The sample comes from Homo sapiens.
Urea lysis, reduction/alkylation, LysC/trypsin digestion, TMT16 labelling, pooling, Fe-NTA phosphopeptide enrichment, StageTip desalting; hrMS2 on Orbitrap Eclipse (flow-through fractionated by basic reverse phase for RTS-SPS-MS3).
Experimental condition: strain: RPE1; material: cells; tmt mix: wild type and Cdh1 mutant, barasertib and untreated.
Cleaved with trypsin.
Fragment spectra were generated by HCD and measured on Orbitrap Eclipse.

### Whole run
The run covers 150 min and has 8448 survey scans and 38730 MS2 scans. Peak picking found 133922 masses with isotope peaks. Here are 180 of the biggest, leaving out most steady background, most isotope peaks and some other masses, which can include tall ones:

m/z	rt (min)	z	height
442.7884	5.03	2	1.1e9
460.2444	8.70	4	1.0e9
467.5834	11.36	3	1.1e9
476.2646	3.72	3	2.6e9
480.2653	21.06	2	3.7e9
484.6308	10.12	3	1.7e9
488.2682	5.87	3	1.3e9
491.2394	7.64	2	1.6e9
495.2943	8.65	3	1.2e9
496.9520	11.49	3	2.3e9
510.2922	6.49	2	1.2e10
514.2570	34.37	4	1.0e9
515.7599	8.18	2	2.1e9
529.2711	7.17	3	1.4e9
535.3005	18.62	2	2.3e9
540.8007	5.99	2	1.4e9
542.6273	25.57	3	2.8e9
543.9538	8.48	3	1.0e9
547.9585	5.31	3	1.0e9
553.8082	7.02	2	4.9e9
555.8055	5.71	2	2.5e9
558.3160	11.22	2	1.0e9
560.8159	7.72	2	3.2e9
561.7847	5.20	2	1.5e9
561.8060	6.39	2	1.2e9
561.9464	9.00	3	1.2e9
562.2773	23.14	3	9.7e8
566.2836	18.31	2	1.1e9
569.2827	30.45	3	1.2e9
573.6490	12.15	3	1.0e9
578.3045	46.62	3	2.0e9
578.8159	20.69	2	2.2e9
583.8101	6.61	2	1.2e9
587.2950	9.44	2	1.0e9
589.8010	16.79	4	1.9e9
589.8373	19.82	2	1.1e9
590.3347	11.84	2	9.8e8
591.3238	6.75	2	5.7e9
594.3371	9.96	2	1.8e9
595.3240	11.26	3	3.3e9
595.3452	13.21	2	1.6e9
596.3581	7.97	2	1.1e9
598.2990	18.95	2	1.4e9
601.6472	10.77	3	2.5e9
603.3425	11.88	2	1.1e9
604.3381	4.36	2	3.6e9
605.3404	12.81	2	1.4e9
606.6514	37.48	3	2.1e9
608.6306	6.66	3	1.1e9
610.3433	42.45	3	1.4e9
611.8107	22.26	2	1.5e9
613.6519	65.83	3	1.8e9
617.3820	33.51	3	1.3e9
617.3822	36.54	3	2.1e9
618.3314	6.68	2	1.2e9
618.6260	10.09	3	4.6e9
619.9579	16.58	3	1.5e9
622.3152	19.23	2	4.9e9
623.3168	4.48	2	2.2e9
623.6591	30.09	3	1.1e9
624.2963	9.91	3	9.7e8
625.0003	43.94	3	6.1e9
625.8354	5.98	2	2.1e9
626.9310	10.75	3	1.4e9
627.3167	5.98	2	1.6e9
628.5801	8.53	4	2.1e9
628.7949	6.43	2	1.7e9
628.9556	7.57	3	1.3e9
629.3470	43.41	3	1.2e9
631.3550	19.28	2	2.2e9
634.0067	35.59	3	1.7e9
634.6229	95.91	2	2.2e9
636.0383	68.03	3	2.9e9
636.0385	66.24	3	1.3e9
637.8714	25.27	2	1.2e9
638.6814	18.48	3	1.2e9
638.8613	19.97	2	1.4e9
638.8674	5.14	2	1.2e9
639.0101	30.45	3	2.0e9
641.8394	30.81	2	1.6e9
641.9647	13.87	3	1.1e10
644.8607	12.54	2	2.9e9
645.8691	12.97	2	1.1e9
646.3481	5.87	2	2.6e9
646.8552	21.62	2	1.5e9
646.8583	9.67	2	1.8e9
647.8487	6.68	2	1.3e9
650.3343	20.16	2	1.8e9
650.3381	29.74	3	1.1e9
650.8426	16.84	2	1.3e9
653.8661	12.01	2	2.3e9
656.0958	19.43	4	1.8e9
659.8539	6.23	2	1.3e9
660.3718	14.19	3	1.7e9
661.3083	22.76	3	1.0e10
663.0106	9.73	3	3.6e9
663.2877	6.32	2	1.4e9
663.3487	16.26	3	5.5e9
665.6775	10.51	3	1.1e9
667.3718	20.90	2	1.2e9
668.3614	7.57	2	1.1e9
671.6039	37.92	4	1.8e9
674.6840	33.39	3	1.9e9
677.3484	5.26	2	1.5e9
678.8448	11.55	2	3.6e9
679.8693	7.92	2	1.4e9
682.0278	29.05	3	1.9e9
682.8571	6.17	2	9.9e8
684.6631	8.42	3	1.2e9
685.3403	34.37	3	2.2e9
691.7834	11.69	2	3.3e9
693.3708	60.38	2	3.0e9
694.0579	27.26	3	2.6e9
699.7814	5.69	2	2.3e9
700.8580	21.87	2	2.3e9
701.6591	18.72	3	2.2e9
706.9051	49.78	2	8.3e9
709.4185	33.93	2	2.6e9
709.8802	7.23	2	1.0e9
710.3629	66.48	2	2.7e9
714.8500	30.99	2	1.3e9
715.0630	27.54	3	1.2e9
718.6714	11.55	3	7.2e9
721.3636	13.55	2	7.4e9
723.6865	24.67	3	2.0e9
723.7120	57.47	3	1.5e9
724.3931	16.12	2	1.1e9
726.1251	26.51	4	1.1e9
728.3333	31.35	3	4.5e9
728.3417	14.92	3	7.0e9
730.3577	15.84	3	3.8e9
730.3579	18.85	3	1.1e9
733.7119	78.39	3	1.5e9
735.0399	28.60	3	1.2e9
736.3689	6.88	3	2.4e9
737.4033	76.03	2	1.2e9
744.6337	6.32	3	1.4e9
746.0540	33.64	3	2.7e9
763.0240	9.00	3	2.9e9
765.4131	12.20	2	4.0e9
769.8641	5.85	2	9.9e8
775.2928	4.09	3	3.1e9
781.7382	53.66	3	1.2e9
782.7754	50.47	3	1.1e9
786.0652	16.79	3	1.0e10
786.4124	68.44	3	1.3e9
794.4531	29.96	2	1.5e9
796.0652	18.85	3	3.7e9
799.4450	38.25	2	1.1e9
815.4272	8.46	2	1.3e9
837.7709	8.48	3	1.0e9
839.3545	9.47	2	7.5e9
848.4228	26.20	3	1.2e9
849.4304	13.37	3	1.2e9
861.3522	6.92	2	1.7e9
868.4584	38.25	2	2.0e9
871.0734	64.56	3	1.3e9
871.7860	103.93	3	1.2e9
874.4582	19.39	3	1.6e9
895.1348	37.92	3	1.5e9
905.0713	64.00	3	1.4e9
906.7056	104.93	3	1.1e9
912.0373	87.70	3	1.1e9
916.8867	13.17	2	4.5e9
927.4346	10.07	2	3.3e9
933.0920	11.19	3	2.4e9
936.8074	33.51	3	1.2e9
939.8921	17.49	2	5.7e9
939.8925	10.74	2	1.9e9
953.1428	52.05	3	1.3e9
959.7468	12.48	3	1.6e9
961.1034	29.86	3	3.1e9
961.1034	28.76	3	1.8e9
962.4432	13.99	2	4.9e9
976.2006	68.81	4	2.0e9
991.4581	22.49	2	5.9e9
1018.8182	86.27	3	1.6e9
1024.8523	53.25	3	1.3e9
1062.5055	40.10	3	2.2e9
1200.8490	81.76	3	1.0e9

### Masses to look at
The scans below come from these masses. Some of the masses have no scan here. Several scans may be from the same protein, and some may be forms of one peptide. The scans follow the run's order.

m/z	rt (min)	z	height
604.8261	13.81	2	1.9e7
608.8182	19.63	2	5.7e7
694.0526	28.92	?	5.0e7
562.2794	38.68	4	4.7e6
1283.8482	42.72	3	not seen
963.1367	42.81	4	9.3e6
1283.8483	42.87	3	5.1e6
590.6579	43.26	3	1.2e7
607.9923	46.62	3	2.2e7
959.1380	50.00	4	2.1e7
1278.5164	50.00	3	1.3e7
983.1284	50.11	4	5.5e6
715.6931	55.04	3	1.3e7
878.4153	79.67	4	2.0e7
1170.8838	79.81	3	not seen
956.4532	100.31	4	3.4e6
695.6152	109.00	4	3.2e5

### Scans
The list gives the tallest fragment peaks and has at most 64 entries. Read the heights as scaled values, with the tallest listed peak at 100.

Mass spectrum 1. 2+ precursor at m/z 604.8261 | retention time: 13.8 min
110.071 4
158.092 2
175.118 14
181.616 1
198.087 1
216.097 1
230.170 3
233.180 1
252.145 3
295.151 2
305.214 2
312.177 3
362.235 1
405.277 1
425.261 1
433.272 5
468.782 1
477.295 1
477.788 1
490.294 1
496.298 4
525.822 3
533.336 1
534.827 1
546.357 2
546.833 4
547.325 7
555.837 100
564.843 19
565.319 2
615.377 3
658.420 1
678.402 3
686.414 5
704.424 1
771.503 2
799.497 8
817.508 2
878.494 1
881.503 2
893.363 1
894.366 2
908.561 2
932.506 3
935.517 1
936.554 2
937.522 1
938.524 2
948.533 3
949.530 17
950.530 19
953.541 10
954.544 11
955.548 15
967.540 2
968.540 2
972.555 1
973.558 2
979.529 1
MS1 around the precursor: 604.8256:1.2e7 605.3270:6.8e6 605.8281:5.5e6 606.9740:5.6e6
Likeliest peptide: [TMTpro]-QLS[Phospho]ALHR (99%)
What each peak is:
110.071,Imm-H
158.092,y1-NH3
175.118,y1
295.151,y2-NH3
305.214,intact tag
312.177,y2
405.277,a1
425.261,y3
433.272,b1
468.782,b6-H3PO4^2+
496.298,y4
546.357,b2
555.837,p-H3PO4^2+
565.319,y5-H3PO4
615.377,b3-H3PO4
678.402,y6-H3PO4
686.414,b4-H3PO4
799.497,b5-H3PO4
936.554,b6-H3PO4

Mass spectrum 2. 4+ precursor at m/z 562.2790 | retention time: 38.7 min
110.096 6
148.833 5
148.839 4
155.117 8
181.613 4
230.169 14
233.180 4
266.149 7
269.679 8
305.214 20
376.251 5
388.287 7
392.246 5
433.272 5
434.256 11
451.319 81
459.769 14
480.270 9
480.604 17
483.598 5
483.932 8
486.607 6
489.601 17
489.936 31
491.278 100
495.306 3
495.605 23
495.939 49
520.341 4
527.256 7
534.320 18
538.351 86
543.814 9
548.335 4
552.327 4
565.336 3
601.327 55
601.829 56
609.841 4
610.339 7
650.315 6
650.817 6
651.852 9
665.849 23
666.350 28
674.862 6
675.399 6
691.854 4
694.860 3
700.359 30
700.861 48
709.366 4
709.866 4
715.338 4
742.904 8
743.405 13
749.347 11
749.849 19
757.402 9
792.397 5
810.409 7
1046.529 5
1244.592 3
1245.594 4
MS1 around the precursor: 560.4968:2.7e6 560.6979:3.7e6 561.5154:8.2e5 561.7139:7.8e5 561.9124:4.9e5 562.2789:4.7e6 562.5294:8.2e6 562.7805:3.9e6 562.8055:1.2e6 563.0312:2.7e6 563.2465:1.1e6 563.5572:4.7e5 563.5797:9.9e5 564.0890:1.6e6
Likeliest peptide: [TMTpro]-EGALSRVS[Phospho]DES[Phospho]LSK[TMTpro] (90%); else [TMTpro]-EGALS[Phospho]RVSDES[Phospho]LSK[TMTpro] (10%)
These differ only in where the modification sits.
What each peak is, assuming the first:
269.679,y2^2+
305.214,intact tag
434.256,b1
451.319,y1
459.769,b6^2+
491.278,b2
520.341,y2-H2O
534.320,a3
538.351,y2
543.814,b8-H3PO4^2+
601.327,b9-H3PO4^2+
601.829,b9-H3PO4^2+ iso1
650.315,b9^2+
650.817,b9^2+ iso1
665.849,b10-H3PO4^2+
666.350,b10-H3PO4^2+ iso1
675.399,b4
749.347,b11-H3PO4^2+
749.849,b11-H3PO4^2+ iso1

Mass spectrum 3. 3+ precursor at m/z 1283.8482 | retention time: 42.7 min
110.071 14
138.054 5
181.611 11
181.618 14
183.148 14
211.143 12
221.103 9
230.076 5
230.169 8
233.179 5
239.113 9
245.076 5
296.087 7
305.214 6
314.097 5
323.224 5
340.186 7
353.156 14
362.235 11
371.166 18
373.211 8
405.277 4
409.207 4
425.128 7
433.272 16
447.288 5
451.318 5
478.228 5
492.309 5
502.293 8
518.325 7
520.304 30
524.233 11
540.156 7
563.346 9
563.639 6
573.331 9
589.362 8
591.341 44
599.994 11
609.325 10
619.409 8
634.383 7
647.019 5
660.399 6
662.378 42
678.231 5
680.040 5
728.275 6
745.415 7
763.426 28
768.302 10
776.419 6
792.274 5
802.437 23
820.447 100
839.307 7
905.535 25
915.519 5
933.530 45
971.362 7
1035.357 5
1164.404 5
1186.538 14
Likeliest peptide: [TMTpro]-GASAATGIPLES[Phospho]DEDSNDNDNDIENENC[Carbamidomethyl]M[Oxidation]HTN (55%); else [TMTpro]-GASAATGIPLESDEDS[Phospho]NDNDNDIENENC[Carbamidomethyl]M[Oxidation]HTN (35%)
These differ only in where the modification sits.
What each peak is, assuming the first:
110.071,Imm-H
183.148,internal IP-CO
211.143,internal IP
221.103,internal HT-H2O
230.076,internal ND
239.113,internal HT
245.076,internal DE
305.214,intact tag
340.186,internal PLE
353.156,y3-H2O
362.235,b1
371.166,y3
405.277,a2
433.272,b2
492.309,a3
502.293,b3-H2O
520.304,b3
563.346,a4
573.331,b4-H2O
591.341,b4
634.383,a5
662.378,b5
678.231,y5
728.275,y6-CH4SO
745.415,b6-H2O
763.426,b6
792.274,y6
802.437,b7-H2O
820.447,b7
905.535,a8
915.519,b8-H2O
933.530,b8
971.362,y8-CH4SO
1035.357,y8
1164.404,y9

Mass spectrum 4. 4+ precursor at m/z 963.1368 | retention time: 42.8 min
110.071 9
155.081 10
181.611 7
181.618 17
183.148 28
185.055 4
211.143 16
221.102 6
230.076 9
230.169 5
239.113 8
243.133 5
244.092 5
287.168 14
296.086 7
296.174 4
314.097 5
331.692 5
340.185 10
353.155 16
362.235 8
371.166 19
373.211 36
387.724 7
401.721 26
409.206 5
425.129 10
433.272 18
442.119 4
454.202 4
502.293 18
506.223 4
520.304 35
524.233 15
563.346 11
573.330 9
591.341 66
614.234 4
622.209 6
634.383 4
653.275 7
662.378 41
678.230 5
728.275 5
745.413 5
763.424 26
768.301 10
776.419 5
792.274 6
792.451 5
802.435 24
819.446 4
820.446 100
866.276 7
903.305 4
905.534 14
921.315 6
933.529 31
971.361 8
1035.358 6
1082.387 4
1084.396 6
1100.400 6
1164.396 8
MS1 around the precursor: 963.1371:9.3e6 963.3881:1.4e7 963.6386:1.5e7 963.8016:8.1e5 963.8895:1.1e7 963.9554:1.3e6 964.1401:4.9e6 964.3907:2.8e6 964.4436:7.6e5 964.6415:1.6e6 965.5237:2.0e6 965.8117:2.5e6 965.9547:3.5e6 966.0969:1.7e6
Likeliest peptide: [TMTpro]-GASAATGIPLES[Phospho]DEDSNDNDNDIENENC[Carbamidomethyl]M[Oxidation]HTN (50%); else [TMTpro]-GASAATGIPLESDEDS[Phospho]NDNDNDIENENC[Carbamidomethyl]M[Oxidation]HTN (40%)
These differ only in where the modification sits.
What each peak is, assuming the first:
110.071,Imm-H
183.148,internal IP-CO
211.143,internal IP
221.102,internal HT-H2O
230.076,internal ND
239.113,internal HT
243.133,internal LE
244.092,internal EN
340.185,internal PLE
353.155,y3-H2O
362.235,b1
371.166,y3
433.272,b2
454.202,y4-CH4SO
502.293,b3-H2O
520.304,b3
563.346,a4
573.330,b4-H2O
591.341,b4
614.234,y5-CH4SO
622.209,internal PLES[Phospho]D
634.383,a5
662.378,b5
678.230,y5
728.275,y6-CH4SO
745.413,b6-H2O
763.424,b6
792.274,y6
792.451,a7
802.435,b7-H2O
820.446,b7
903.305,y7-H2O
905.534,a8
921.315,y7
933.529,b8
971.361,y8-CH4SO
1035.358,y8
1100.400,y9-CH4SO
1164.396,y9

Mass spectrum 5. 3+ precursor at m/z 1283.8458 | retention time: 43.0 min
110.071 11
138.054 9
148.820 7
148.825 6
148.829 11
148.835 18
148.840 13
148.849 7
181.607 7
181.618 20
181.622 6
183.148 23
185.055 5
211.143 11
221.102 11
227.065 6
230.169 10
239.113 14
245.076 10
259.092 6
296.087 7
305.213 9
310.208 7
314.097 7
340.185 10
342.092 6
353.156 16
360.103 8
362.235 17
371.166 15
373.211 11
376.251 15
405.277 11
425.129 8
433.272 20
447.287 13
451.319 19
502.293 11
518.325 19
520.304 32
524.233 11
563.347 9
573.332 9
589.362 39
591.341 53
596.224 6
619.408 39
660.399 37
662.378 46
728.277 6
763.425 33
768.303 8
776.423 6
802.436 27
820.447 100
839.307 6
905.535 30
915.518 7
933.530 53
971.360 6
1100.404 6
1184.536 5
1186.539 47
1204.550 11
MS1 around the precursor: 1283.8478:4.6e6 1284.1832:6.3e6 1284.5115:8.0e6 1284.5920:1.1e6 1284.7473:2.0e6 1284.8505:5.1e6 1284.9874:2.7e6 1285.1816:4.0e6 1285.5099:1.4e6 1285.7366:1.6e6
Likeliest peptide: [TMTpro]-GASAATGIPLES[Phospho]DEDSNDNDNDIENENC[Carbamidomethyl]M[Oxidation]HTN (45%); else [TMTpro]-GASAATGIPLESDEDS[Phospho]NDNDNDIENENC[Carbamidomethyl]M[Oxidation]HTN (30%); else [TMTpro]-GASAATGIPLESDEDSNDNDNDIENENC[Carbamidomethyl]M[Oxidation]HT[Phospho]N (10%)
These differ only in where the modification sits.
What each peak is, assuming the first:
110.071,Imm-H
183.148,internal IP-CO
211.143,internal IP
221.102,internal HT-H2O
227.065,internal DE-H2O
239.113,internal HT
245.076,internal DE
305.213,intact tag
340.185,internal PLE
342.092,internal DED-H2O
353.156,y3-H2O
360.103,internal DED
362.235,b1
371.166,y3
405.277,a2
433.272,b2
502.293,b3-H2O
520.304,b3
563.347,a4
573.332,b4-H2O
591.341,b4
662.378,b5
728.277,y6-CH4SO
763.425,b6
802.436,b7-H2O
820.447,b7
905.535,a8
915.518,b8-H2O
933.530,b8
971.360,y8-CH4SO
1100.404,y9-CH4SO

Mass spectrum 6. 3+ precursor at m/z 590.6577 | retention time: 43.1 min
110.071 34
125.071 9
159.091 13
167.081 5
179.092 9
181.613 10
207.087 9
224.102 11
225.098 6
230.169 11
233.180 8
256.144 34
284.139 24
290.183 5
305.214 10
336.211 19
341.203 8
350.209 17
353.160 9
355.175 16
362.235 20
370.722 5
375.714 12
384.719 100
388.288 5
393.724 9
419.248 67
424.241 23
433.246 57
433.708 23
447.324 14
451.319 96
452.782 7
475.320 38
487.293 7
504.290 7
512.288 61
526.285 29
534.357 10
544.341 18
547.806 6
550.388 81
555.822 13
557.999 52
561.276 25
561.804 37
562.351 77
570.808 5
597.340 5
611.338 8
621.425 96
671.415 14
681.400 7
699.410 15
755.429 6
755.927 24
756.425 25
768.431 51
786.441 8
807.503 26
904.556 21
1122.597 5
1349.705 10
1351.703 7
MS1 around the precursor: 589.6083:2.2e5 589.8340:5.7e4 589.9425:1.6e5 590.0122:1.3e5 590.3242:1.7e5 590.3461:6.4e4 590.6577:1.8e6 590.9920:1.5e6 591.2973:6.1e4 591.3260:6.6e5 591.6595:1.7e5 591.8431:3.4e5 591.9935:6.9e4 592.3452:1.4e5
Likeliest peptide: [TMTpro]-GLSHS[Phospho]PWAVK[TMTpro] (99%)
What each peak is:
110.071,Imm-H
159.091,Imm-W
207.087,internal SH-H2O
225.098,internal SH
256.144,internal PW-CO
284.139,internal PW
305.214,intact tag
341.203,b4-H2O^2+
350.209,b4^2+
355.175,internal PWA
362.235,b1
384.719,b5-H3PO4^2+
433.246,b6-H3PO4^2+
433.708,b5^2+
447.324,a2
451.319,y1
452.782,y5^2+
475.320,b2
487.293,y6-H3PO4^2+
526.285,b7-H3PO4^2+
534.357,a3
544.341,b3-H2O
550.388,y2
555.822,y7-H3PO4^2+
557.999,p-H3PO4^3+
561.804,b8-H3PO4^2+
562.351,b3
611.338,b9-H3PO4^2+
621.425,y3
671.415,a4
681.400,b4-H2O
699.410,b4
768.431,b5-H3PO4
807.503,y4
904.556,y5
1122.597,b8-H3PO4

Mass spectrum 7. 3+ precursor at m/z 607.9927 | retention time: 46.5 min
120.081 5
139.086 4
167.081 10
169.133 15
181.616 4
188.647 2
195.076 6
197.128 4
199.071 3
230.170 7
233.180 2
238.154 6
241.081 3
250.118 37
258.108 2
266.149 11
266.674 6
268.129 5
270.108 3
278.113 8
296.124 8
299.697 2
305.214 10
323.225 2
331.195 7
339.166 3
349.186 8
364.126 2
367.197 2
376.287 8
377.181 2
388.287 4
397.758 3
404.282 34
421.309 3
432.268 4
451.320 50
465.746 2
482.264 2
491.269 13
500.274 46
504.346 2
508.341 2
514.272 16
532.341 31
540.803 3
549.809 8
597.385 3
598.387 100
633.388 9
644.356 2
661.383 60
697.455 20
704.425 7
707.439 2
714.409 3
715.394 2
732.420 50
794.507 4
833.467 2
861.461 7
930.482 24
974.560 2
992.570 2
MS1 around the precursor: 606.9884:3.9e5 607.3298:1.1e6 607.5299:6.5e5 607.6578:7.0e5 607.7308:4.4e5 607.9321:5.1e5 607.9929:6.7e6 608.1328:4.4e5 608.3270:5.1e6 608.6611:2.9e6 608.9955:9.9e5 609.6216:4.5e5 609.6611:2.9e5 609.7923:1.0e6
Likeliest peptide: [TMTpro]-VQEAES[Phospho]PVFK[TMTpro] (99%)
What each peak is:
120.081,Imm-F
169.133,internal PV-CO
197.128,internal PV
258.108,internal QE
299.697,y2^2+
305.214,intact tag
364.126,internal S[Phospho]PV
376.287,a1
397.758,y4^2+
404.282,b1
432.268,y5-H3PO4^2+
451.320,y1
504.346,a2
532.341,b2
598.387,y2
633.388,a3
644.356,b3-NH3
661.383,b3
697.455,y3
704.425,a4
714.409,b4-H2O
715.394,b4-NH3
732.420,b4
794.507,y4
833.467,a5
861.461,b5
930.482,b6-H3PO4
992.570,y6-H3PO4

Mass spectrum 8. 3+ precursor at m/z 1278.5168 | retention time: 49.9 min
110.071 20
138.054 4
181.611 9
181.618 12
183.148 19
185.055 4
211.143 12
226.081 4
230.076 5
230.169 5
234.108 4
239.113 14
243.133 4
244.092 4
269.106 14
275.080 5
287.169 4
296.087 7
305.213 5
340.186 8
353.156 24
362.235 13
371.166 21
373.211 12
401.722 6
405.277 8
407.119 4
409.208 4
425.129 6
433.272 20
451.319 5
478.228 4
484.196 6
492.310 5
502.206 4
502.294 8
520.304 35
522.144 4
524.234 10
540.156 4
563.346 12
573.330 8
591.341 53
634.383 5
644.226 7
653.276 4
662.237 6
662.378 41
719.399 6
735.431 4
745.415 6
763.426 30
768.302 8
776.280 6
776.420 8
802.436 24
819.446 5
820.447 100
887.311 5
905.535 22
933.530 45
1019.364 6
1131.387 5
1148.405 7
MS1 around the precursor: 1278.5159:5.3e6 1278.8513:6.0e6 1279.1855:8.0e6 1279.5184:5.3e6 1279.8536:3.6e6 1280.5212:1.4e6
Likeliest peptide: [TMTpro]-GASAATGIPLES[Phospho]DEDSNDNDNDIENENC[Carbamidomethyl]MHTN (75%); else [TMTpro]-GASAATGIPLESDEDS[Phospho]NDNDNDIENENC[Carbamidomethyl]MHTN (15%)
These differ only in where the modification sits.
What each peak is, assuming the first:
110.071,Imm-H
183.148,internal IP-CO
211.143,internal IP
226.081,internal EN-H2O
230.076,internal ND
234.108,y2
239.113,internal HT
243.133,internal LE
244.092,internal EN
269.106,internal MH
275.080,internal NC[Carbamidomethyl]
305.213,intact tag
340.186,internal PLE
353.156,y3-H2O
362.235,b1
371.166,y3
405.277,a2
433.272,b2
484.196,y4-H2O
492.310,a3
502.206,y4
502.294,b3-H2O
520.304,b3
563.346,a4
573.330,b4-H2O
591.341,b4
634.383,a5
644.226,y5-H2O
662.237,y5
662.378,b5
735.431,a6
745.415,b6-H2O
763.426,b6
776.280,y6
802.436,b7-H2O
820.447,b7
887.311,y7-H2O
905.535,a8
933.530,b8
1019.364,y8
1131.387,y9-NH3
1148.405,y9

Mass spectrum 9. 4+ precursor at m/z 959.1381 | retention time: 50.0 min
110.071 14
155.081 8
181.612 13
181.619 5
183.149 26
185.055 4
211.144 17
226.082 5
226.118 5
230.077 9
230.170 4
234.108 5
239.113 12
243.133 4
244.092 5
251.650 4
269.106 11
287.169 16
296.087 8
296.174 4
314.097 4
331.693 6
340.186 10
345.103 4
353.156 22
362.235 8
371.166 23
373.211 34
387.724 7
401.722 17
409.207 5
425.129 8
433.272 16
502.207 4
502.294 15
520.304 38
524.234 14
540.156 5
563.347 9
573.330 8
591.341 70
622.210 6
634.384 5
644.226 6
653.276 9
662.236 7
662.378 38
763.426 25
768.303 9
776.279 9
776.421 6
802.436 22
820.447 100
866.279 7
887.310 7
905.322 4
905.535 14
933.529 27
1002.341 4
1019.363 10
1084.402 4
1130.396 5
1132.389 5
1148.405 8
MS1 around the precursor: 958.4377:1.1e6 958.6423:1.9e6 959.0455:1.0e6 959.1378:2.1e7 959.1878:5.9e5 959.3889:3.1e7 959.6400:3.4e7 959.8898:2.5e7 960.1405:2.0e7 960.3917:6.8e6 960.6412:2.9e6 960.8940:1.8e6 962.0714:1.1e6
Likeliest peptide: [TMTpro]-GASAATGIPLES[Phospho]DEDSNDNDNDIENENC[Carbamidomethyl]MHTN (50%); else [TMTpro]-GASAATGIPLESDEDS[Phospho]NDNDNDIENENC[Carbamidomethyl]MHTN (45%)
These differ only in where the modification sits.
What each peak is, assuming the first:
110.071,Imm-H
183.149,internal IP-CO
211.144,internal IP
226.082,internal EN-H2O
230.077,internal ND
234.108,y2
239.113,internal HT
243.133,internal LE
244.092,internal EN
269.106,internal MH
340.186,internal PLE
345.103,internal DND
353.156,y3-H2O
362.235,b1
371.166,y3
433.272,b2
502.207,y4
502.294,b3-H2O
520.304,b3
563.347,a4
573.330,b4-H2O
591.341,b4
622.210,internal PLES[Phospho]D
634.384,a5
644.226,y5-H2O
662.236,y5
662.378,b5
763.426,b6
776.279,y6
802.436,b7-H2O
820.447,b7
887.310,y7-H2O
905.322,y7
905.535,a8
933.529,b8
1002.341,y8-NH3
1019.363,y8
1130.396,y9-H2O
1148.405,y9

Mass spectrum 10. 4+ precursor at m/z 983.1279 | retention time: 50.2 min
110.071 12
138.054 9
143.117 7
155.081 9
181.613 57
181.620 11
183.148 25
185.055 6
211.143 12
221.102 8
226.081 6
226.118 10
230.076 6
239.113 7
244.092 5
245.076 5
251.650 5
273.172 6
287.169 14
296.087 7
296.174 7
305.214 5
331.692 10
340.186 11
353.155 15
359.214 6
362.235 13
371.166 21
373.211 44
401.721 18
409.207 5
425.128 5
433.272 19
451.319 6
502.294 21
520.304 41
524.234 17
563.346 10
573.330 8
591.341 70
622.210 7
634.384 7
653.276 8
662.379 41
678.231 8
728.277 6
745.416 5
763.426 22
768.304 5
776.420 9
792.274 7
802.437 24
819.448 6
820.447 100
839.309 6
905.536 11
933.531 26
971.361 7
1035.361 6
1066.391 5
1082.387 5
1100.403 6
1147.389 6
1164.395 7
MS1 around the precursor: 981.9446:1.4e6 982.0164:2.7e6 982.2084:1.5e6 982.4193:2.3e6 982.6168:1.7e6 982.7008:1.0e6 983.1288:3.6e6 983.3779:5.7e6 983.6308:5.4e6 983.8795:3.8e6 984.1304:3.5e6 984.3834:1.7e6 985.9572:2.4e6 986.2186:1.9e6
Likeliest peptide: [TMTpro]-GASAATGIPLES[Phospho]DEDS[Phospho]NDNDNDIENENC[Carbamidomethyl]M[Oxidation]HTN (90%)
What each peak is:
110.071,Imm-H
183.148,internal IP-CO
211.143,internal IP
221.102,internal HT-H2O
226.081,internal EN-H2O
230.076,internal ND
239.113,internal HT
244.092,internal EN
245.076,internal DE
305.214,intact tag
340.186,internal PLE
353.155,y3-H2O
362.235,b1
371.166,y3
433.272,b2
502.294,b3-H2O
520.304,b3
563.346,a4
573.330,b4-H2O
591.341,b4
622.210,internal PLES[Phospho]D
634.384,a5
662.379,b5
678.231,y5
728.277,y6-CH4SO
745.416,b6-H2O
763.426,b6
792.274,y6
802.437,b7-H2O
820.447,b7
905.536,a8
933.531,b8
971.361,y8-CH4SO
1035.361,y8
1100.403,y9-CH4SO
1164.395,y9

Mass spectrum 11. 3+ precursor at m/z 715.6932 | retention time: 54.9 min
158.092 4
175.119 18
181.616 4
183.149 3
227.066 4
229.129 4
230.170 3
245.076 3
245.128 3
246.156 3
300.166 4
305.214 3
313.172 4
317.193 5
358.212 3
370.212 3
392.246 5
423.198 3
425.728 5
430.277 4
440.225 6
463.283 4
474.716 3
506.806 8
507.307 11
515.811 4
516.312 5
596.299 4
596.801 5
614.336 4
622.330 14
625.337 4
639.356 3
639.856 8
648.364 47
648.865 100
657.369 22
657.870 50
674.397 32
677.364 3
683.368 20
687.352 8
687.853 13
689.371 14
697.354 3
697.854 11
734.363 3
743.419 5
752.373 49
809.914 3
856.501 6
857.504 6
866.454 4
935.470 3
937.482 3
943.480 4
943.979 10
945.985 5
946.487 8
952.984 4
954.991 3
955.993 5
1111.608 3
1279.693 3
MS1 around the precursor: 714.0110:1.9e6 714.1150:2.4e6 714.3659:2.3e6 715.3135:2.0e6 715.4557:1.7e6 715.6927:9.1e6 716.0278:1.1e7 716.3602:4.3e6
Likeliest peptide: [TMTpro]-SASSDPADRLS[Phospho]PFLAAR (99%)
What each peak is:
158.092,y1-NH3
175.119,y1
229.129,y2-NH3
246.156,y2
300.166,y3-NH3
305.214,intact tag
317.193,y3
358.212,internal PFL
392.246,b1
430.277,y4
440.225,internal PADR
463.283,b2
506.806,y9-H3PO4^2+
596.299,b9^2+
596.801,b9^2+ iso1
648.364,y12-H3PO4^2+
657.369,y6-NH3
674.397,y6
687.352,b11-H3PO4^2+
687.853,b11-H3PO4^2+ iso1
697.354,y12^2+
734.363,b5-H2O
743.419,y7-H3PO4
752.373,b5
856.501,y8-H3PO4
857.504,y8-H3PO4 iso1

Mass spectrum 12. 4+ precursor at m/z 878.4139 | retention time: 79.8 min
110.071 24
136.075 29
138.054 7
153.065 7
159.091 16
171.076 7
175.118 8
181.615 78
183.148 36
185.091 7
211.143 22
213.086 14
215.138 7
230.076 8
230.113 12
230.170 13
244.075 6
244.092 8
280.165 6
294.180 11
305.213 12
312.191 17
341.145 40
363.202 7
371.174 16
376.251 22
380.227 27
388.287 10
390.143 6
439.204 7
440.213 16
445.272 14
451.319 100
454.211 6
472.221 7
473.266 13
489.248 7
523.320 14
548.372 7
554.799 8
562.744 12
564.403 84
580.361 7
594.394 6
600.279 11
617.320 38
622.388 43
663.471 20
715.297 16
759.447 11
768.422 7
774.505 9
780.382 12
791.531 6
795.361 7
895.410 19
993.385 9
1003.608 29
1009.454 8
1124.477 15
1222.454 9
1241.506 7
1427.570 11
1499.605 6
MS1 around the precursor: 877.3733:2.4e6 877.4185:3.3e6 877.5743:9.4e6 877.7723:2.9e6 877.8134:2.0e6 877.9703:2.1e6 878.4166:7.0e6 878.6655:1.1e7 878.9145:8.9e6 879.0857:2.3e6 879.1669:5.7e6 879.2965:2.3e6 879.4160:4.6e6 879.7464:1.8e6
Likeliest peptide: [TMTpro]-AS[Phospho]GDYDNDC[Carbamidomethyl]TNPITPLC[Carbamidomethyl]TQPDQVIK[TMTpro] (99%)
What each peak is:
136.075,Imm-Y
183.148,internal PI-CO
185.091,internal PD-CO
211.143,internal PI
213.086,internal PD
215.138,internal IT
230.076,internal DN
230.113,internal TQ
244.092,internal DQ
294.180,internal PIT-H2O
305.213,intact tag
312.191,internal PIT
341.145,internal QPD
371.174,internal PLC[Carbamidomethyl]
376.251,b1
390.143,internal C[Carbamidomethyl]TQ
440.213,internal PDQV
445.272,b2-H3PO4
451.319,y1
472.221,internal TPLC[Carbamidomethyl]
564.403,y2
600.279,internal PLC[Carbamidomethyl]TQ
617.320,b4-H3PO4
663.471,y3
715.297,b4
774.505,y4-NH3
780.382,b5-H3PO4
791.531,y4
895.410,b6-H3PO4
993.385,b6
1003.608,y6
1009.454,b7-H3PO4
1124.477,b8-H3PO4
1222.454,b8
1499.605,b11-H3PO4

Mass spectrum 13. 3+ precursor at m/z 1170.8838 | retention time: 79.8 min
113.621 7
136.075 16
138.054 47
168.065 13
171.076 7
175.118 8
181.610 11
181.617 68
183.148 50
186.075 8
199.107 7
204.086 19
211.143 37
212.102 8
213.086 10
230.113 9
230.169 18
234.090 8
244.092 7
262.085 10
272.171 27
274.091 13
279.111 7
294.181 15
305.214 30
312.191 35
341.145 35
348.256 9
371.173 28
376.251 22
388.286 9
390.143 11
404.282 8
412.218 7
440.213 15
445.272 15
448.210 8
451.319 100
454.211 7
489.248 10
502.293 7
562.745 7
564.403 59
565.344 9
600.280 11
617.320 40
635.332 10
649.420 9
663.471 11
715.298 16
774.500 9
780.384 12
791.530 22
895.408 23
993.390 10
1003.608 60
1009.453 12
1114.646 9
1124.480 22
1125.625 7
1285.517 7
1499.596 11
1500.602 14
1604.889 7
Same neutral mass as scan 12, in a different charge state and at about the same time. Shared peaks include that scan's b1, b4, b6, y1, y2, y3, y4 and y6.
Likeliest peptide: [TMTpro]-AS[Phospho]GDYDNDC[Carbamidomethyl]TNPITPLC[Carbamidomethyl]TQPDQVIK[TMTpro] (99%)
What each peak is:
136.075,Imm-Y
183.148,internal PI-CO
199.107,internal TP
211.143,internal PI
212.102,internal NP
213.086,internal PD
230.113,internal TQ
234.090,internal C[Carbamidomethyl]T-CO
244.092,internal DQ
262.085,internal C[Carbamidomethyl]T
294.181,internal PIT-H2O
305.214,intact tag
312.191,internal PIT
341.145,internal QPD
348.256,a1
371.173,internal PLC[Carbamidomethyl]
376.251,b1
390.143,internal C[Carbamidomethyl]TQ
440.213,internal PDQV
445.272,b2-H3PO4
451.319,y1
502.293,b3-H3PO4
564.403,y2
600.280,internal PLC[Carbamidomethyl]TQ
617.320,b4-H3PO4
663.471,y3
715.298,b4
774.500,y4-NH3
780.384,b5-H3PO4
791.530,y4
895.408,b6-H3PO4
993.390,b6
1003.608,y6
1009.453,b7-H3PO4
1114.646,y7-NH3
1124.480,b8-H3PO4
1499.596,b11-H3PO4
1500.602,b11-H3PO4 iso1

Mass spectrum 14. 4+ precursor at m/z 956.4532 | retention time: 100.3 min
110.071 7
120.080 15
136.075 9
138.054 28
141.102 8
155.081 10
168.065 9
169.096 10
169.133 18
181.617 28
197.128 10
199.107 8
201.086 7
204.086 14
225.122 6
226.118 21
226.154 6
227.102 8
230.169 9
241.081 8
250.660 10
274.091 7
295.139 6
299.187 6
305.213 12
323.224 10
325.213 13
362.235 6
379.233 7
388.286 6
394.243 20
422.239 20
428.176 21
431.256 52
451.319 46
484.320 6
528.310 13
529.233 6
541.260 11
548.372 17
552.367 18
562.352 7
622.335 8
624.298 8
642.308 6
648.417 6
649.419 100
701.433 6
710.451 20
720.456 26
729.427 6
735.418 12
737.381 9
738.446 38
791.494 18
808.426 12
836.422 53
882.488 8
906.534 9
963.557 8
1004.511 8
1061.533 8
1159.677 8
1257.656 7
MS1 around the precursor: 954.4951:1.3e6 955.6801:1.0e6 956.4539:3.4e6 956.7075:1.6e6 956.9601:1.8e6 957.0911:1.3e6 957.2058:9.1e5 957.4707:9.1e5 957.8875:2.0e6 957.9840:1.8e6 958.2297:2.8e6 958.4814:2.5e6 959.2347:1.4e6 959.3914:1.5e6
Likeliest peptide: no peptide assigned

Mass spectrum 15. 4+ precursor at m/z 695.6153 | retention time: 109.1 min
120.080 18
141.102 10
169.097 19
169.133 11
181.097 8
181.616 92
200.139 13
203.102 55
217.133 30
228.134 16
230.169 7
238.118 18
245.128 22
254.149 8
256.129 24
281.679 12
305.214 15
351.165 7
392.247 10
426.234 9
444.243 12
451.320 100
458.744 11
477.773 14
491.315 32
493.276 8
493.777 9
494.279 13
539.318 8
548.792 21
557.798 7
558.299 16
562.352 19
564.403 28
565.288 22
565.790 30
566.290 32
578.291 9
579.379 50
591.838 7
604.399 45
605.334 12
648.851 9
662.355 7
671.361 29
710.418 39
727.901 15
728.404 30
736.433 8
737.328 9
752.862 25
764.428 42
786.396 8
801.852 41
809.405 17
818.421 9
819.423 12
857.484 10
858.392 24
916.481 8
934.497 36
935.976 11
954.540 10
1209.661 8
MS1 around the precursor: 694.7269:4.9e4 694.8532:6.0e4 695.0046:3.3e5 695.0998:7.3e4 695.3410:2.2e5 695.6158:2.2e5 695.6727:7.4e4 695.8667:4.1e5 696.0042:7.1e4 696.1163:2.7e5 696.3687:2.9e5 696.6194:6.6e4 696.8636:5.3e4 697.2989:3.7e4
Likeliest peptide: [TMTpro]-SVLC[Carbamidomethyl]ST[Phospho]PTINIPASPFMQK[TMTpro] (90%); else [TMTpro]-SVLC[Carbamidomethyl]S[Phospho]TPTINIPASPFMQK[TMTpro] (5%)
These differ only in where the modification sits.
What each peak is, assuming the first:
120.080,Imm-F
238.118,internal PAS-H2O
256.129,internal PAS
281.679,y2-NH3^2+
305.214,intact tag
392.247,b1
426.234,internal PTIN
451.320,y1
477.773,y5^2+
491.315,b2
539.318,internal PTINI
562.352,y2-NH3
579.379,y2
604.399,b3
605.334,y8^2+
710.418,y3
736.433,a4
764.428,b4
857.484,y4
934.497,b6-H3PO4
954.540,y5
1209.661,y8

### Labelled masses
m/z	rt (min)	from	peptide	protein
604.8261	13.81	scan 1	[TMTpro]-QLS[Phospho]ALHR	RPL15
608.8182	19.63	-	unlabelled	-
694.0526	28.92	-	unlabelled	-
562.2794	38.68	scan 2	[TMTpro]-EGALSRVS[Phospho]DES[Phospho]LSK[TMTpro] (site uncertain)	SLC20A2
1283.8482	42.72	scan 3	[TMTpro]-GASAATGIPLES[Phospho]DEDSNDNDNDIENENC[Carbamidomethyl]M[Oxidation]HTN (site uncertain)	USP15
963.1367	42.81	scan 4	[TMTpro]-GASAATGIPLES[Phospho]DEDSNDNDNDIENENC[Carbamidomethyl]M[Oxidation]HTN (site uncertain)	USP15
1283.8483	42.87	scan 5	[TMTpro]-GASAATGIPLES[Phospho]DEDSNDNDNDIENENC[Carbamidomethyl]M[Oxidation]HTN (site uncertain)	USP15
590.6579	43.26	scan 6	[TMTpro]-GLSHS[Phospho]PWAVK[TMTpro]	PBK
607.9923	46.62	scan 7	[TMTpro]-VQEAES[Phospho]PVFK[TMTpro]	SLC20A2
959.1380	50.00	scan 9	[TMTpro]-GASAATGIPLES[Phospho]DEDSNDNDNDIENENC[Carbamidomethyl]MHTN (site uncertain)	USP15
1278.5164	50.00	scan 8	[TMTpro]-GASAATGIPLES[Phospho]DEDSNDNDNDIENENC[Carbamidomethyl]MHTN (site uncertain)	USP15
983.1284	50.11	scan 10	[TMTpro]-GASAATGIPLES[Phospho]DEDS[Phospho]NDNDNDIENENC[Carbamidomethyl]M[Oxidation]HTN	USP15
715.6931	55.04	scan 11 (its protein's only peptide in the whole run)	[TMTpro]-SASSDPADRLS[Phospho]PFLAAR	TBC1D24 (rests on one peptide)
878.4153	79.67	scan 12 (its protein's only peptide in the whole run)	[TMTpro]-AS[Phospho]GDYDNDC[Carbamidomethyl]TNPITPLC[Carbamidomethyl]TQPDQVIK[TMTpro]	WDR48 (rests on one peptide)
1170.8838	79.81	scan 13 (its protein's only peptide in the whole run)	[TMTpro]-AS[Phospho]GDYDNDC[Carbamidomethyl]TNPITPLC[Carbamidomethyl]TQPDQVIK[TMTpro]	WDR48 (rests on one peptide)
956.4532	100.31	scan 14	unlabelled	-
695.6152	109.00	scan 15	[TMTpro]-SVLC[Carbamidomethyl]ST[Phospho]PTINIPASPFMQK[TMTpro] (site uncertain)	PBK

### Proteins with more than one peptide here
- Scans 2 and 7: 2 peptides of Sodium-dependent phosphate transporter 2 (SLC20A2, Q08357). These scans cover residues 249-272 of its 652 residues.
- Scans 6 and 15: 2 peptides of Lymphokine-activated killer T-cell-originated protein kinase (PBK, Q96KB5). These scans cover residues 19-37 and 55-64 of its 322 residues.